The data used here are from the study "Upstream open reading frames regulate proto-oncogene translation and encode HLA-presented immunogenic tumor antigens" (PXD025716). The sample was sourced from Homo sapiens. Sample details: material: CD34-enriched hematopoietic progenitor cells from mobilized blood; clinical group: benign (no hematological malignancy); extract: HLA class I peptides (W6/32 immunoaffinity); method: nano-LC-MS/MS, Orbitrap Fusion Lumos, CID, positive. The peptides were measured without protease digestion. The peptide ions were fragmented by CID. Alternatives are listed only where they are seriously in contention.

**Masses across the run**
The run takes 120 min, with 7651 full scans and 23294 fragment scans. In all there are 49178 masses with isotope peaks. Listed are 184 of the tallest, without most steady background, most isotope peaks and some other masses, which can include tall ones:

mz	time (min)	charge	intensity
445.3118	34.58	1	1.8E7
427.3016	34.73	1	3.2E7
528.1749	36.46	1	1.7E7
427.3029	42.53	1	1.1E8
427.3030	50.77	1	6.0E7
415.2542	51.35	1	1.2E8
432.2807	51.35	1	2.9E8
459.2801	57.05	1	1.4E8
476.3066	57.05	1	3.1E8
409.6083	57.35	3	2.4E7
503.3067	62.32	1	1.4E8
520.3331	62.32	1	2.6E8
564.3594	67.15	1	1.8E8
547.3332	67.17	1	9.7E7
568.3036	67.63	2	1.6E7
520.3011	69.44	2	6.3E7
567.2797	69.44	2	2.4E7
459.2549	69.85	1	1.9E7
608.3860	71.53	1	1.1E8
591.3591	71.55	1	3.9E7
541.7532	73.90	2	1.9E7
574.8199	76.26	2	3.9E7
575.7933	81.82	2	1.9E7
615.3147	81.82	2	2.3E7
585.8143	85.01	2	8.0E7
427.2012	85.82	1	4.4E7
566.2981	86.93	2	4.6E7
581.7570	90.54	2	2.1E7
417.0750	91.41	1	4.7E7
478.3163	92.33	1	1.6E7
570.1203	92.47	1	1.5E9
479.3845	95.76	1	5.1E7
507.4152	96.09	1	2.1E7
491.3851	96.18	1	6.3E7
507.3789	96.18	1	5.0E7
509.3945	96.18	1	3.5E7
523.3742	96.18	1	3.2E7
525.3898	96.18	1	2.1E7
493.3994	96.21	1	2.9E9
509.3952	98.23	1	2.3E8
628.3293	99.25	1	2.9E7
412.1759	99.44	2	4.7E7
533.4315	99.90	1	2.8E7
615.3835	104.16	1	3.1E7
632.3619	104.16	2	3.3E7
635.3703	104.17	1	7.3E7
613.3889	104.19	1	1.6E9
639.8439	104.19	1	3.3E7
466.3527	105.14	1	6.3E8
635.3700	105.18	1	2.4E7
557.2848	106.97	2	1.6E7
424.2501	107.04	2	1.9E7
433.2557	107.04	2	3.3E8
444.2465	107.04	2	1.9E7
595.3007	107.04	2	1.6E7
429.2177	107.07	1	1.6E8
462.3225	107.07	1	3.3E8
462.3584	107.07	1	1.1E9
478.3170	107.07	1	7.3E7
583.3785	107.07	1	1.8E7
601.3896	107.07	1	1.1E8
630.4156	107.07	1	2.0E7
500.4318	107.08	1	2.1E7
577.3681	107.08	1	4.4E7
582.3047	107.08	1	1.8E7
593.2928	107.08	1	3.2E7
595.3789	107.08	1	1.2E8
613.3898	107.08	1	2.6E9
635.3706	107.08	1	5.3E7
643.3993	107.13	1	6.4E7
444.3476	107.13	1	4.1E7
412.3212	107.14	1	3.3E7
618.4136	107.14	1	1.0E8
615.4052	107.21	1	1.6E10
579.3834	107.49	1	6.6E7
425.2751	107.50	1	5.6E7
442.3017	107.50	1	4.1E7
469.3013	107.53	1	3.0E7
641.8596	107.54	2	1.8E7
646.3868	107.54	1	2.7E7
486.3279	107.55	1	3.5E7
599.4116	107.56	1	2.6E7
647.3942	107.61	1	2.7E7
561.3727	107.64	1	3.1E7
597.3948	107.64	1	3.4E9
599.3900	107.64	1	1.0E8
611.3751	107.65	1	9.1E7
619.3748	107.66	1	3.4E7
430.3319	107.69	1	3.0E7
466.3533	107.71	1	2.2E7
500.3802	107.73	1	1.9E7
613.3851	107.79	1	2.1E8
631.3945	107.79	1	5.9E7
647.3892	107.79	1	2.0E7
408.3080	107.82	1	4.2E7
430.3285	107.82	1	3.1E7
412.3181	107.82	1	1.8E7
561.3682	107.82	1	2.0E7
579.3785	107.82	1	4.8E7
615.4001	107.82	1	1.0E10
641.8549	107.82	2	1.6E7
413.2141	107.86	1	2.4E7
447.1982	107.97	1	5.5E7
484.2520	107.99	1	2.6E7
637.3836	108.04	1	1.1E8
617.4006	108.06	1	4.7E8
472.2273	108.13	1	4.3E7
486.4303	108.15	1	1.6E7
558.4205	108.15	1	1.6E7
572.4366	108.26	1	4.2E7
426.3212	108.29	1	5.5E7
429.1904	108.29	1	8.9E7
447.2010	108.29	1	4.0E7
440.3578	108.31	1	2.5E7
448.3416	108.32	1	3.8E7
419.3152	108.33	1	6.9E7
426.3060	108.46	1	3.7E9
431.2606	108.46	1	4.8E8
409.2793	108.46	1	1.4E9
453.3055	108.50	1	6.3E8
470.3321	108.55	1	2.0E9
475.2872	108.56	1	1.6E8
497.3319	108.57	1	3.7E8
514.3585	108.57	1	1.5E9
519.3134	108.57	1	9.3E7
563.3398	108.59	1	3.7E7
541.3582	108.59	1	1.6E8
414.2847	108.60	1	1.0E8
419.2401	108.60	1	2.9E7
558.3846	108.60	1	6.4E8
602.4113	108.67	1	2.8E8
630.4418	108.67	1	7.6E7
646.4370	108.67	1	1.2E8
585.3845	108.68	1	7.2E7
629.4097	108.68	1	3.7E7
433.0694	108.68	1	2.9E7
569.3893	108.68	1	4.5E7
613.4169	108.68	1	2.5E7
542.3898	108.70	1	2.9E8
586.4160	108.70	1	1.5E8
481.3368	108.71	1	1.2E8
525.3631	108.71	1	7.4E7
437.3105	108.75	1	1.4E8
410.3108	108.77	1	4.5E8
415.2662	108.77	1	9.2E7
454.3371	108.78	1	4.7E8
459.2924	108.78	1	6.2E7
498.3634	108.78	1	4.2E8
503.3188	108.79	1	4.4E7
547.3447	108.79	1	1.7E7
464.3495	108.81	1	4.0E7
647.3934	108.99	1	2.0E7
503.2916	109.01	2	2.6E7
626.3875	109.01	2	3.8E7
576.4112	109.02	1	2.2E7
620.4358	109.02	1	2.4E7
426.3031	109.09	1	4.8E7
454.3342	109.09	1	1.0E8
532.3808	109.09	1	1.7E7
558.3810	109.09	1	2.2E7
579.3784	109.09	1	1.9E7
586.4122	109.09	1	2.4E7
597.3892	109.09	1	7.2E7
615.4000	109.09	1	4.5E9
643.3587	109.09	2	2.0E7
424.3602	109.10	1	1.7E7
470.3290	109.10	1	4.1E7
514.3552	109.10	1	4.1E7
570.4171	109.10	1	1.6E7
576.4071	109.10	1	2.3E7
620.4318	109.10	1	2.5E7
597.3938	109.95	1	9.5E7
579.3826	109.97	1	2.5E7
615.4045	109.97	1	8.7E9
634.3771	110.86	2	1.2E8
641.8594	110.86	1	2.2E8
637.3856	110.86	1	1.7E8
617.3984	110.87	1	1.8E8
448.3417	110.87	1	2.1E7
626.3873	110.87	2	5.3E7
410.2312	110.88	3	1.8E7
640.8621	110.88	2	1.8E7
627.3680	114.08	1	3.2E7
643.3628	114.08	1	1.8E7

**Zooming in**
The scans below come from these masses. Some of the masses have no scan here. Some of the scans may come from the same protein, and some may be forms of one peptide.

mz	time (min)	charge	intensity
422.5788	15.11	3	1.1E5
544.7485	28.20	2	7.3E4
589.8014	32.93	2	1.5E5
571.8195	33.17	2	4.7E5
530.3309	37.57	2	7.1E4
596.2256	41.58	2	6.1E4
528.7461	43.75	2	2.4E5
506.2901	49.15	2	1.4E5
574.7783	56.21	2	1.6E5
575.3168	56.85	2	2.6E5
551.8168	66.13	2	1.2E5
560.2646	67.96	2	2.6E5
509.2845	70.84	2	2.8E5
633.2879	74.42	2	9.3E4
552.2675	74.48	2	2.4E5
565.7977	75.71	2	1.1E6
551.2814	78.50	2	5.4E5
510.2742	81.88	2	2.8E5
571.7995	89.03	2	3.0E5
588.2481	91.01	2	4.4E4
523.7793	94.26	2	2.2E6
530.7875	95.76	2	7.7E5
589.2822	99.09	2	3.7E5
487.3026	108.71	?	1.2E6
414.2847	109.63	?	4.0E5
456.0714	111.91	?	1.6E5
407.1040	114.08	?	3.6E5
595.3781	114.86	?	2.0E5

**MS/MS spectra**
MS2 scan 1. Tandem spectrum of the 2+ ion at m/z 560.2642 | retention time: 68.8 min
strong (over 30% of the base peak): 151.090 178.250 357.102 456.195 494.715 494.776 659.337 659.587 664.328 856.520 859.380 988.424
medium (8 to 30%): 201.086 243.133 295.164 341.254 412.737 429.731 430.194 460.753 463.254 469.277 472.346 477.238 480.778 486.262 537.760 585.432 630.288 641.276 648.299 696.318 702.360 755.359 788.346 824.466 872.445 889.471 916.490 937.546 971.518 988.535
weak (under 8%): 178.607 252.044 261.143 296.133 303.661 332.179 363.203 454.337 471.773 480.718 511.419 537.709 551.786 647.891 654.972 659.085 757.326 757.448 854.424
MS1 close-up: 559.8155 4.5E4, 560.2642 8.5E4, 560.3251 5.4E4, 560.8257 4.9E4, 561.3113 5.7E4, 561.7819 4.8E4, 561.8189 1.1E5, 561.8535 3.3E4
Likeliest peptide: KYAMM[+15.9949]FAEL
Chance of being right: 50%
Competing matches: KYAM[+15.9949]MFAEL [50%]
Fragment ions (top candidate):
- y2-18, 243.133
- y2, 261.143
- y3, 332.179
- b3, 363.203
- b7(2+), 430.194
- b8(2+), 494.715
- b5, 641.276
- y6, 757.326
- b6, 788.346
- b7, 859.380
- b8, 988.424

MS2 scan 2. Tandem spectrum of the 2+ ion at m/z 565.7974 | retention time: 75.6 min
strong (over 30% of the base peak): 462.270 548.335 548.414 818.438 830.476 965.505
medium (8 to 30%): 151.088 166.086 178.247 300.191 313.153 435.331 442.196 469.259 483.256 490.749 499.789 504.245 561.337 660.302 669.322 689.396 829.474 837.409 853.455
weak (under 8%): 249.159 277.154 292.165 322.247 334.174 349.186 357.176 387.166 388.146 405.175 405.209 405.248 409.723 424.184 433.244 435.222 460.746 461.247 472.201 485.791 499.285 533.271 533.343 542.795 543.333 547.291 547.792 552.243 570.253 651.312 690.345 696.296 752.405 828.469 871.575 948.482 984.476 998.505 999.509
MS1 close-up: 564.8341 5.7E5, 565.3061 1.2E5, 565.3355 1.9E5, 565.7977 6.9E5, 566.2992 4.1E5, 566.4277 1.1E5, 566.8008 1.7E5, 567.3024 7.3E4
Likeliest peptide: KYGIVQEFF
Chance of being right: 99%
Fragment ions:
- y1, 166.086
- b2, 292.165
- y2, 313.153
- YGI internal, 334.174
- b3, 349.186
- VQE internal, 357.176
- QEF-18 internal, 387.166
- QEF internal, 405.175
- b7(2+), 409.723
- y3-18, 424.184
- YGIV internal, 433.244
- y3, 442.196
- b4, 462.270
- b8(2+), 483.256
- VQEF internal, 504.245
- a5, 533.343
- y4-18, 552.243
- b5, 561.337
- y4, 570.253
- y5-18, 651.312
- y5, 669.322
- b6, 689.396
- b7, 818.438
- b8-17, 948.482
- b8, 965.505
- y8-18, 984.476

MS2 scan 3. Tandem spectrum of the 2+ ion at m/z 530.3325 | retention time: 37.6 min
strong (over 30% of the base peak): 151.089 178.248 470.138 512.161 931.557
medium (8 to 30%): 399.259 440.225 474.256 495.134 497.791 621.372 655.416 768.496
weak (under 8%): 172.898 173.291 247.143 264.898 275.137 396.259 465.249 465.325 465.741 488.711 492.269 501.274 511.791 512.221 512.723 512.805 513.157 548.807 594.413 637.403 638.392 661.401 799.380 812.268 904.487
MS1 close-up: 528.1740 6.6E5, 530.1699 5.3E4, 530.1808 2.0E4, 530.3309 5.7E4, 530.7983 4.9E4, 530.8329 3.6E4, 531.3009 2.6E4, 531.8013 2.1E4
Likeliest peptide: KYIQKPGLL
Chance of being right: 99%
Fragment ions:
- b2-17, 275.137
- KPGL internal, 396.259
- y4, 399.259
- y6-17, 638.392
- y6, 655.416
- b5, 661.401
- y7, 768.496
- y8, 931.557

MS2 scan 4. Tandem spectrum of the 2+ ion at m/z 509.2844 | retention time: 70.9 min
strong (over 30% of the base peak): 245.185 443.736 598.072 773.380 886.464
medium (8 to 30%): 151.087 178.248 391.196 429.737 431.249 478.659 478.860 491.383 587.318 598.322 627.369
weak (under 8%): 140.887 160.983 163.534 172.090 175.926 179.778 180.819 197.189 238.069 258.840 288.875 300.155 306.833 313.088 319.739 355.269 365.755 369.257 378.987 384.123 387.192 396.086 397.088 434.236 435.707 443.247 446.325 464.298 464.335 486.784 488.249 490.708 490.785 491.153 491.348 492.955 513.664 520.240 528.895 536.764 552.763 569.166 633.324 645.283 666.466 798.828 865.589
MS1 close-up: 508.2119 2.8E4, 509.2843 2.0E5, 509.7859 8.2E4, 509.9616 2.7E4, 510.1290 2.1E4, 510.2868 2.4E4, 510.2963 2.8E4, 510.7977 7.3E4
Likeliest peptide: KFDPVGEIL
Chance of being right: 99%
Fragment ions:
- y2, 245.185
- GEI internal, 300.155
- b7(2+), 387.192
- b3, 391.196
- y4, 431.249
- b8(2+), 443.736
- b4, 488.249
- b5, 587.318
- y6, 627.369
- b7, 773.380
- b8, 886.464

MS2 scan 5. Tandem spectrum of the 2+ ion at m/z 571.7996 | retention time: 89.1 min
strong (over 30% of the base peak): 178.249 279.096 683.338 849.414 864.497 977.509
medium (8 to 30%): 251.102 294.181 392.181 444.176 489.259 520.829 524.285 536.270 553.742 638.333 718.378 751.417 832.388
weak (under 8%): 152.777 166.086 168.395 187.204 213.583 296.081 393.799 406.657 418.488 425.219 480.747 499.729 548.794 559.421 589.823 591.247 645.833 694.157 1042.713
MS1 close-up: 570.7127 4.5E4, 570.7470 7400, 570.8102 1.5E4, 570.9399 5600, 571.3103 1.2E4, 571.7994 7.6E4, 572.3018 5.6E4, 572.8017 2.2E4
Likeliest peptide: DYILNVMKF
Chance of being right: 99%
Fragment ions:
- y1, 166.086
- a2, 251.102
- b2, 279.096
- y2, 294.181
- b3, 392.181
- y3, 425.219
- b8-17(2+), 480.747
- b8(2+), 489.259
- y4, 524.285
- y5, 638.333
- b6, 718.378
- y6, 751.417
- b7-17, 832.388
- b7, 849.414
- y7, 864.497
- b8, 977.509

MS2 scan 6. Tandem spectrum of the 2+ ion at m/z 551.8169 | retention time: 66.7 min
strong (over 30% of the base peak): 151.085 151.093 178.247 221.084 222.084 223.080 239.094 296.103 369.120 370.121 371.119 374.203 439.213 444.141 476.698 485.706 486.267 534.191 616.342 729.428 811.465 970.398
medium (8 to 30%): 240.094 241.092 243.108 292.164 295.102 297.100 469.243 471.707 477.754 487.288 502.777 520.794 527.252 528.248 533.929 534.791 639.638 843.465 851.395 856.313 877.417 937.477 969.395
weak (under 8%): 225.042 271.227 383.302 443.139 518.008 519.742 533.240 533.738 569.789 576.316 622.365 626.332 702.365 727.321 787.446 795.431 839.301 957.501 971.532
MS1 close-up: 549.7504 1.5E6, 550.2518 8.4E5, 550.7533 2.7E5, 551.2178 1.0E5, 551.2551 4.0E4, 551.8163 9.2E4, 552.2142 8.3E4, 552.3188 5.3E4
Likeliest peptide: KYPNLLNQL
Chance of being right: 99%
Fragment ions:
- b2, 292.164
- y3, 374.203
- b8-17(2+), 477.754
- b8(2+), 486.267
- y4, 487.288
- b5, 616.342
- b6, 729.428
- y7, 811.465
- b7, 843.465
- y8-17, 957.501
- b8, 971.532

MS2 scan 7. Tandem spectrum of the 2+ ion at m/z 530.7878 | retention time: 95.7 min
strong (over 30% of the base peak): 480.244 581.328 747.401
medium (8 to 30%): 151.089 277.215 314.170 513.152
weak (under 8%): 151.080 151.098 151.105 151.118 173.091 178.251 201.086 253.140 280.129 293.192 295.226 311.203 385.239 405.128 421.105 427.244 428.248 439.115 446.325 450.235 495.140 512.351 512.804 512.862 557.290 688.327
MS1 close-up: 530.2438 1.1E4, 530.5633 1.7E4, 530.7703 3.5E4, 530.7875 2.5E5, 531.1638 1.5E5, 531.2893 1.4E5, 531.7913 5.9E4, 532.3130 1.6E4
Likeliest peptide: AEIPGLSINF
Chance of being right: 90%
Fragment ions:
- a2, 173.091
- b2, 201.086
- y2, 280.129
- b3, 314.170
- LSIN internal, 428.248
- b5-18, 450.235
- y4, 480.244
- b6, 581.328
- y7, 747.401

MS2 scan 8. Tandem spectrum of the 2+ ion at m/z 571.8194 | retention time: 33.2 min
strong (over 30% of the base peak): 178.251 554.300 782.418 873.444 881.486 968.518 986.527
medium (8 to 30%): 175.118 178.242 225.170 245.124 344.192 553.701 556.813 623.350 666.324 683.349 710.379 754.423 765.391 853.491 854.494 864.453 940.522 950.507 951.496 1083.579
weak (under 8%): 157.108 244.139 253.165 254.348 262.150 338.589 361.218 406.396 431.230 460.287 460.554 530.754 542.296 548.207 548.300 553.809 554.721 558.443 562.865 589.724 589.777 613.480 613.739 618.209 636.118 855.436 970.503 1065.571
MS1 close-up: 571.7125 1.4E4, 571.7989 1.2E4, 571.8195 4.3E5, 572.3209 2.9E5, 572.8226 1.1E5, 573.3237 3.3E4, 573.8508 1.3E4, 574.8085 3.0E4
Likeliest peptide: RIYSYVVSR
Chance of being right: 99%
Fragment ions:
- y1-18, 157.108
- y1, 175.118
- y2-18, 244.139
- y2-17, 245.124
- b2-17, 253.165
- y2, 262.150
- y3-17, 344.192
- y3, 361.218
- y4, 460.287
- y5, 623.350
- b5-17, 666.324
- b5, 683.349
- y6, 710.379
- a6, 754.423
- b6-17, 765.391
- b6, 782.418
- a7, 853.491
- a7 isotope, 854.494
- y7-18, 855.436
- b7-17, 864.453
- y7, 873.444
- b7, 881.486
- a8, 940.522
- b8-18, 950.507
- b8-17, 951.496
- b8, 968.518
- y8, 986.527

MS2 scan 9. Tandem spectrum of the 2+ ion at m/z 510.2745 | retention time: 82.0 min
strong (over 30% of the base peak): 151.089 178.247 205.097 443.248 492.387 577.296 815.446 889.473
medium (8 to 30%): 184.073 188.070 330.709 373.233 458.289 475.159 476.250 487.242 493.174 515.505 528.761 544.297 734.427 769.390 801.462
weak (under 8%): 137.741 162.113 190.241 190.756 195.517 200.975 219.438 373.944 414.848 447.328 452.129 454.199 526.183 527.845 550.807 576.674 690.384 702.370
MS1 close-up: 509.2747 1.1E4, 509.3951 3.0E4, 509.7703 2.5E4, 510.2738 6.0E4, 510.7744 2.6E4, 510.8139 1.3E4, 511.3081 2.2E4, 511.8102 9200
Likeliest peptide: TEVITGTLW
Chance of being right: 99%
Fragment ions:
- y1, 205.097
- b4, 443.248
- y4, 476.250
- b5, 544.297
- y5, 577.296
- y6, 690.384
- b7, 702.370
- b8, 815.446

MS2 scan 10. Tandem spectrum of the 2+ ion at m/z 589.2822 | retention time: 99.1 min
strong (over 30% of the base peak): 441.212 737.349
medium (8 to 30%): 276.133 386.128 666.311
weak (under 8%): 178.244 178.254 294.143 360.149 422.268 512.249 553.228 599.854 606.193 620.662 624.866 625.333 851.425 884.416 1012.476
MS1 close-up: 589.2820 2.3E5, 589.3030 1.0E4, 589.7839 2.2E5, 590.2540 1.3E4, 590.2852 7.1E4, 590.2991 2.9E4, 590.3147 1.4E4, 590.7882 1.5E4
Likeliest peptide: YYPELAFQF
Chance of being right: 99%
Fragment ions:
- y2-18, 276.133
- y2, 294.143
- y3, 441.212
- y4, 512.249
- b4, 553.228
- y5, 625.333
- b5, 666.311
- b6, 737.349
- y7, 851.425
- b7, 884.416
- b8, 1012.476

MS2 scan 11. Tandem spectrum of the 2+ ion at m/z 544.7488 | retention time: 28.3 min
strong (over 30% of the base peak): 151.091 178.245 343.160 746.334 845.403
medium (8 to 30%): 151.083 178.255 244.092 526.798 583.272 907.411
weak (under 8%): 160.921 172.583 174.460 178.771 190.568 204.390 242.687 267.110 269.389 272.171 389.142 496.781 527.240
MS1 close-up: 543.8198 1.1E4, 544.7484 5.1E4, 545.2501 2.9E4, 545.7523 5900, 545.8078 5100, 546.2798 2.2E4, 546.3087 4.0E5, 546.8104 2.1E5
Likeliest peptide: NEVYGKESY
Chance of being right: 99%
Fragment ions:
- b2, 244.092
- b3, 343.160
- y5, 583.272
- y6, 746.334
- y7, 845.403
- b8, 907.411

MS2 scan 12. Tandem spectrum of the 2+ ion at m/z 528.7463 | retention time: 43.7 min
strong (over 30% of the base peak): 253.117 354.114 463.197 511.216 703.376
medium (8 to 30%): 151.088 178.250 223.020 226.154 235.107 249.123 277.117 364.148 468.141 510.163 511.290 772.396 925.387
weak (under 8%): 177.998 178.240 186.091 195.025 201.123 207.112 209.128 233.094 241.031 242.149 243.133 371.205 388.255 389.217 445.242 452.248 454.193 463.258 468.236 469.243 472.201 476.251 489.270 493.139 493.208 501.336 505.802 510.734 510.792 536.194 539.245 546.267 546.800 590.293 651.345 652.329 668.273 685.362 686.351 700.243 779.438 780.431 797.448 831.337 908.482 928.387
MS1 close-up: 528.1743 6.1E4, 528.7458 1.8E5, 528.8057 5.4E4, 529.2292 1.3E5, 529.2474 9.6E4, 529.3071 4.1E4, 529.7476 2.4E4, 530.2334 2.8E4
Likeliest peptide: SCYLNIGACL
Chance of being right: 98%
Fragment ions:
- y2, 235.107
- IGA internal, 242.149
- b3, 354.114
- y5, 476.251
- y6, 590.293
- y7-17, 686.351
- y7, 703.376
- b9, 925.387

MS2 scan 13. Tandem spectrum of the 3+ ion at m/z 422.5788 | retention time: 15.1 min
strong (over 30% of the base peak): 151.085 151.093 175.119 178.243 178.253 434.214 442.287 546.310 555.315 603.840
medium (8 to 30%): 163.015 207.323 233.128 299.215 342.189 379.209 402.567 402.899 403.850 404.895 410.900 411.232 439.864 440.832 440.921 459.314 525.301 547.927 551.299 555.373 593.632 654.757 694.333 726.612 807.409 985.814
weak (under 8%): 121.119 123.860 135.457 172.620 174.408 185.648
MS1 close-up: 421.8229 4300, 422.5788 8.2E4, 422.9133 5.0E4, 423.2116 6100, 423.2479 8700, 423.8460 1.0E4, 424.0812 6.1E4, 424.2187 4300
Likeliest peptide: RYNPYLKRR
Chance of being right: 99%
Fragment ions:
- y1, 175.119
- b3, 434.214
- y3-17, 442.287
- y3, 459.314
- b8(2+), 546.310
- y8(2+), 555.315
- y4-17, 555.373
- b5, 694.333
- b6, 807.409

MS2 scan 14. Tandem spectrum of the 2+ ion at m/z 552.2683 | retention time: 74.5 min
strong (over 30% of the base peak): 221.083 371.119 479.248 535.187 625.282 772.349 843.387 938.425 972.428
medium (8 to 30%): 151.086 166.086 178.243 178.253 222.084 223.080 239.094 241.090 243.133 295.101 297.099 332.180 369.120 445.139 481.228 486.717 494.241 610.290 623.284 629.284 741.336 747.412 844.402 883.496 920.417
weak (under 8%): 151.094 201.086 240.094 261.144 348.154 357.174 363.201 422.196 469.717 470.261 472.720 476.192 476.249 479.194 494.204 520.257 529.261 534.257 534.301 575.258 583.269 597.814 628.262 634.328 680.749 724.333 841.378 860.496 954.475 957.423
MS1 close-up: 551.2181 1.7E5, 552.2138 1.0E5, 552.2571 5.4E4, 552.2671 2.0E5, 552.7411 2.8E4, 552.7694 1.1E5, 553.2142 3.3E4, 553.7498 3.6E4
Likeliest peptide: KYAMMFAEL
Chance of being right: 99%
Fragment ions:
- AE internal, 201.086
- y2-18, 243.133
- y2, 261.144
- y3, 332.180
- FAE internal, 348.154
- b3, 363.201
- b7(2+), 422.196
- MFAE internal, 479.194
- y4, 479.248
- b8(2+), 486.717
- b4, 494.241
- y5, 610.290
- b5, 625.282
- b6, 772.349
- b7, 843.387
- y8-18, 957.423
- b8, 972.428
Likely interfering peptide: AYQLM[+15.9949]TDVF (2+, m/z 552.26): y1 166.086, b4 476.249, y4 481.228, b5 623.284, y5 628.262, b6 724.333, b8 938.425

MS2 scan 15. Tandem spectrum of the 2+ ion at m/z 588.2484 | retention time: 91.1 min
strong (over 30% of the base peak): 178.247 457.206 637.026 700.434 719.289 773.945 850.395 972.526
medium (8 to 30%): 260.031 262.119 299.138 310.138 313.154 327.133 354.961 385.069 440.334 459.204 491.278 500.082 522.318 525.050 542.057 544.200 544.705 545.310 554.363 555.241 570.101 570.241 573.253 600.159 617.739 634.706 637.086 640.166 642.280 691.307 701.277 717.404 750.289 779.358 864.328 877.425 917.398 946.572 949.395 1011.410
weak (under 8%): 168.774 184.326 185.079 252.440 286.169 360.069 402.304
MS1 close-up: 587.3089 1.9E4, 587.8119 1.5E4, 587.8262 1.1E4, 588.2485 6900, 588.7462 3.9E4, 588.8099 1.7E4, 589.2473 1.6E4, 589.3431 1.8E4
Likeliest peptide: PEEYAEFQY
Chance of being right: 85%
Fragment ions:
- y2, 310.138
- y3, 457.206
- b6-18, 701.277
- b6, 719.289
- y7, 949.395

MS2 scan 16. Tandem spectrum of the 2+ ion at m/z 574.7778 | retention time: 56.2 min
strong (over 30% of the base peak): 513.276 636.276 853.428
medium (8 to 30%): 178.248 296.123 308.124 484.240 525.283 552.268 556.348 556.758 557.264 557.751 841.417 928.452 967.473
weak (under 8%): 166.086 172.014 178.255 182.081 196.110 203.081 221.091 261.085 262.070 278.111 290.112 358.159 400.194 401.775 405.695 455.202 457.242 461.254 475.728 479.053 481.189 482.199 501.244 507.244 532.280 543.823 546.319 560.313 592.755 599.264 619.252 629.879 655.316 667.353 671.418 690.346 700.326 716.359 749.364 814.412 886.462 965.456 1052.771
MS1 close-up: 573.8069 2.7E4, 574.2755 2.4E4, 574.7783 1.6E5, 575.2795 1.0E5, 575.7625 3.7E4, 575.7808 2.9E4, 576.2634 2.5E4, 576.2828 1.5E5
Likeliest peptide: RENLPGWNY
Chance of being right: 99%
Fragment ions:
- y1, 182.081
- y2-18, 278.111
- y2, 296.123
- b3, 400.194
- PGWN internal, 455.202
- b8-17(2+), 475.728
- y3, 482.199
- b8(2+), 484.240
- b4, 513.276
- y5-17, 619.252
- y5, 636.276
- b6, 667.353
- y6, 749.364
- b7, 853.428
- b8, 967.473

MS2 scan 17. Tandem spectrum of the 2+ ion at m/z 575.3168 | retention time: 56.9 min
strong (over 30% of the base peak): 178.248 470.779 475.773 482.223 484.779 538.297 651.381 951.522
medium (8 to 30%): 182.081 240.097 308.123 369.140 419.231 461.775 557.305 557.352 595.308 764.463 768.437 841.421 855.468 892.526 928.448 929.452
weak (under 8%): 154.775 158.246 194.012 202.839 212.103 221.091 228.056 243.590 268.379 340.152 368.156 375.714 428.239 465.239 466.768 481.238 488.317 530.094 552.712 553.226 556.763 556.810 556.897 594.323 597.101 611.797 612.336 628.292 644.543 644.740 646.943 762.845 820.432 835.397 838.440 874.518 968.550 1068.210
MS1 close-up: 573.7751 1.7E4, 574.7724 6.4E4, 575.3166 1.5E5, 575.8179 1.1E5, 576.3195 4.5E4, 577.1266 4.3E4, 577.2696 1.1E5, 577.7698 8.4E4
Likeliest peptide: QEQLIRSLY
Chance of being right: 99%
Fragment ions:
- y1, 182.081
- b2-18, 240.097
- b3-18, 368.156
- b3-17, 369.140
- b6-18(2+), 375.714
- b7-18(2+), 419.231
- b7(2+), 428.239
- b8-18(2+), 475.773
- b4-18, 481.238
- b4-17, 482.223
- b8(2+), 484.779
- y4, 538.297
- b5-18, 594.323
- b5-17, 595.308
- b5, 612.336
- y5, 651.381
- y6, 764.463
- b6, 768.437
- b7-17, 838.440
- b7, 855.468
- y7-18, 874.518
- y7, 892.526
- b8-17, 951.522
- b8, 968.550

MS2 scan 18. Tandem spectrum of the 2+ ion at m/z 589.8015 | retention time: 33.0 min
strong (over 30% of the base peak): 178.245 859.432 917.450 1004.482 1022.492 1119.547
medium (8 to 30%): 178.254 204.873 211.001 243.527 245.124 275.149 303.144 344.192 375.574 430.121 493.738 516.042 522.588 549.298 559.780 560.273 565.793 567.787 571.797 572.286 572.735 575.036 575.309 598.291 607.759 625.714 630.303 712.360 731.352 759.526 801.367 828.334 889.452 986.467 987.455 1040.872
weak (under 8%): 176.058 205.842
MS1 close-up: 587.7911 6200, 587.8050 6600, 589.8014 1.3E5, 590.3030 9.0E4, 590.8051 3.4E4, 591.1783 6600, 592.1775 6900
Likeliest peptide: RYFYTSVSR
Chance of being right: 99%
Fragment ions:
- y2-17, 245.124
- b2-17, 303.144
- y3-17, 344.192
- b8-18(2+), 493.738
- y5, 549.298
- b4, 630.303
- y6, 712.360
- b5, 731.352
- y7, 859.432
- a7, 889.452
- b7, 917.450
- b8-18, 986.467
- b8-17, 987.455
- b8, 1004.482
- y8, 1022.492

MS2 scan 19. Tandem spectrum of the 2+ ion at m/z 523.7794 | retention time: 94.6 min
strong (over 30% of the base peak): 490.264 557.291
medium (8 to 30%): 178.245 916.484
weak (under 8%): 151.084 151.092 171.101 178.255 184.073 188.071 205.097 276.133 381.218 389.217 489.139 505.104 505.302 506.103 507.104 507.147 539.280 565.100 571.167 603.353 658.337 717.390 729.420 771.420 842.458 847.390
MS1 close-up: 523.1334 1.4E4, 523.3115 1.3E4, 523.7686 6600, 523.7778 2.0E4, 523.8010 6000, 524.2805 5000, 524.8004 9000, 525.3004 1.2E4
Likeliest peptide: SEIGGITIAW
Chance of being right: 99%
Fragment ions:
- y1, 205.097
- y2, 276.133
- y3, 389.217
- y4, 490.264
- b6-18, 539.280
- b6, 557.291
- y5, 603.353
- b7, 658.337
- y7, 717.390
- b8, 771.420
- b9, 842.458

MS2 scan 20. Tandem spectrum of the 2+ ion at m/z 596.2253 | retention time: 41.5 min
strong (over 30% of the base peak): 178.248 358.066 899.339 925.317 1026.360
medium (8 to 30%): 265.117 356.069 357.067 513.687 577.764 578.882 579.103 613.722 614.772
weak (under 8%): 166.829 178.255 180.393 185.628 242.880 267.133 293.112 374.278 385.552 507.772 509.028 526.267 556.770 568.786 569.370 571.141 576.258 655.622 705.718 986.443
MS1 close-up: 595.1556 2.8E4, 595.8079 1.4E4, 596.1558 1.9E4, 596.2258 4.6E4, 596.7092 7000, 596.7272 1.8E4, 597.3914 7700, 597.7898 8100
Likeliest peptide: EYCIQGDNCF
Chance of being right: 60%
Fragment ions:
- a2, 265.117
- b2, 293.112
- y8, 899.339
- b9, 1026.360

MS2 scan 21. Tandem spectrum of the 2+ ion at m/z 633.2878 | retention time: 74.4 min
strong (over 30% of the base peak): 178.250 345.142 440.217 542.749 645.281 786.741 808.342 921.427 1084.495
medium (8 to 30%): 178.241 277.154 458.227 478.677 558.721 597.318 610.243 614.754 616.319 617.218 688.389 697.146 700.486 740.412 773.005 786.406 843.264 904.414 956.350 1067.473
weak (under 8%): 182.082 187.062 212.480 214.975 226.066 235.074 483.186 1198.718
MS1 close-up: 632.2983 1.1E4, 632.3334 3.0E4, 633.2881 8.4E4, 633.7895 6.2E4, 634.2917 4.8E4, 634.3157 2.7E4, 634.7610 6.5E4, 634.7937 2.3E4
Likeliest peptide: SENNSLYLYY
Chance of being right: 90%
Fragment ions:
- y1, 182.082
- LY internal, 277.154
- y2, 345.142
- y3-18, 440.217
- y3, 458.227
- b6, 645.281
- b7, 808.342
- b8, 921.427
- b9-17, 1067.473
- b9, 1084.495

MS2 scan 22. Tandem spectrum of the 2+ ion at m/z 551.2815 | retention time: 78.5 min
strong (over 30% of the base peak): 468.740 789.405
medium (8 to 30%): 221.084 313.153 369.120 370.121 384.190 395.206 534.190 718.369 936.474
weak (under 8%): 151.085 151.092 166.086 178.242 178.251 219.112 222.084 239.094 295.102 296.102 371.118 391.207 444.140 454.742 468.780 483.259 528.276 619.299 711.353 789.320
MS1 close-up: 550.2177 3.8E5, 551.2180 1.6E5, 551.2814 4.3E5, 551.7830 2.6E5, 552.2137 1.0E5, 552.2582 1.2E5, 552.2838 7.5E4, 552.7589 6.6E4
Likeliest peptide: RYAPMVAFF
Chance of being right: 99%
Fragment ions:
- y1, 166.086
- AF internal, 219.112
- y2, 313.153
- y3, 384.190
- b3, 391.207
- b7(2+), 395.206
- b8(2+), 468.740
- y4, 483.259
- b5, 619.299
- y6, 711.353
- b6, 718.369
- b7, 789.405
- b8, 936.474

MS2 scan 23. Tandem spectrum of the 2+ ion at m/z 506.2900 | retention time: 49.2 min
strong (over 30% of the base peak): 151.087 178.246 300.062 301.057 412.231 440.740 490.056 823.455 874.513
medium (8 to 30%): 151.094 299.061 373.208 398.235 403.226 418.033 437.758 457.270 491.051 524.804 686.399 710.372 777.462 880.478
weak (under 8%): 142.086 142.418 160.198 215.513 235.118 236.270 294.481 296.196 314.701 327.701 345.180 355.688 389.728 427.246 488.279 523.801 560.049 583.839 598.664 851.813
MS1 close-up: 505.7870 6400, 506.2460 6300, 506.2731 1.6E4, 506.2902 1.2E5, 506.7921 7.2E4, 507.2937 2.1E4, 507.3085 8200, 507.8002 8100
Likeliest peptide: HPRATFLGL
Chance of being right: 99%
Fragment ions:
- b2, 235.118
- b6(2+), 355.688
- b3-18, 373.208
- b7-18(2+), 403.226
- b7(2+), 412.231
- y8(2+), 437.758
- b8(2+), 440.740
- PRATFL internal, 686.399
- b6, 710.372
- y7, 777.462
- b7, 823.455
- y8, 874.513
- b8, 880.478

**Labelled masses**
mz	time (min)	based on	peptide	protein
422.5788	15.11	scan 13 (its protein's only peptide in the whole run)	RYNPYLKRR	NBN (rests on one peptide)
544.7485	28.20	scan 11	NEVYGKESY	ADGRG6
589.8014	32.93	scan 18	RYFYTSVSR	HLA-B
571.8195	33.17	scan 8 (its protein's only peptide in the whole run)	RIYSYVVSR	FAF2 (rests on one peptide)
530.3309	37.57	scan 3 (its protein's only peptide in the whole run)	KYIQKPGLL	PAQR7 (rests on one peptide)
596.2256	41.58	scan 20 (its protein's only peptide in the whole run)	EYCIQGDNCF (uncertain)	LPO, if the peptide is right (rests on one peptide)
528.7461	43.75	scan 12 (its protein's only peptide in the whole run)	SCYLNIGACL	TMEM204 (rests on one peptide)
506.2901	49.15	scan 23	HPRATFLGL	UBR5
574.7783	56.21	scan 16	RENLPGWNY	STAT5A
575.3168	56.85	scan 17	QEQLIRSLY	FASN
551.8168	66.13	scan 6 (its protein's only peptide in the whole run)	KYPNLLNQL	FNTA (rests on one peptide)
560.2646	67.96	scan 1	KYAMM[+15.9949]FAEL (site uncertain)	HUWE1
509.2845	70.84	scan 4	KFDPVGEIL	ICE2
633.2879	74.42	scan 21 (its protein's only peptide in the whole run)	SENNSLYLYY	COP1 (rests on one peptide)
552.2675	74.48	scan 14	KYAMMFAEL	HUWE1
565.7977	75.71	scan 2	KYGIVQEFF	MTCL2
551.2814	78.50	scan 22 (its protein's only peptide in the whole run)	RYAPMVAFF	MMRN1 (rests on one peptide)
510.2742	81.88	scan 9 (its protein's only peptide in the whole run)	TEVITGTLW	CTNND1 (rests on one peptide)
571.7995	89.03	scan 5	DYILNVMKF	HUWE1
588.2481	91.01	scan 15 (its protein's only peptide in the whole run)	PEEYAEFQY	ANKIB1 (rests on one peptide)
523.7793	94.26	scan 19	SEIGGITIAW	STAT5A (or a close relative)
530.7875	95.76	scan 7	AEIPGLSINF	HSD17B4
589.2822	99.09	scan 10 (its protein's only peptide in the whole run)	YYPELAFQF	RP2 (rests on one peptide)
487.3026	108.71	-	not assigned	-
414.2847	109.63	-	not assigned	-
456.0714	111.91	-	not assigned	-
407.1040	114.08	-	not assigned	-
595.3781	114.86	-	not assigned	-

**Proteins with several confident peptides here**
- Scans 1, 5 and 14: 2 peptides of E3 ubiquitin-protein ligase HUWE1 (HUWE1, Q7Z6Z7). These scans cover residues 768-776 and 1790-1798 of its 4374 residues.
- Scans 16 and 19: 2 peptides of Signal transducer and activator of transcription 5A (STAT5A, P42229). These scans cover residues 560-568 and 622-631 of its 794 residues. 1 of the peptides could also come from a close relative.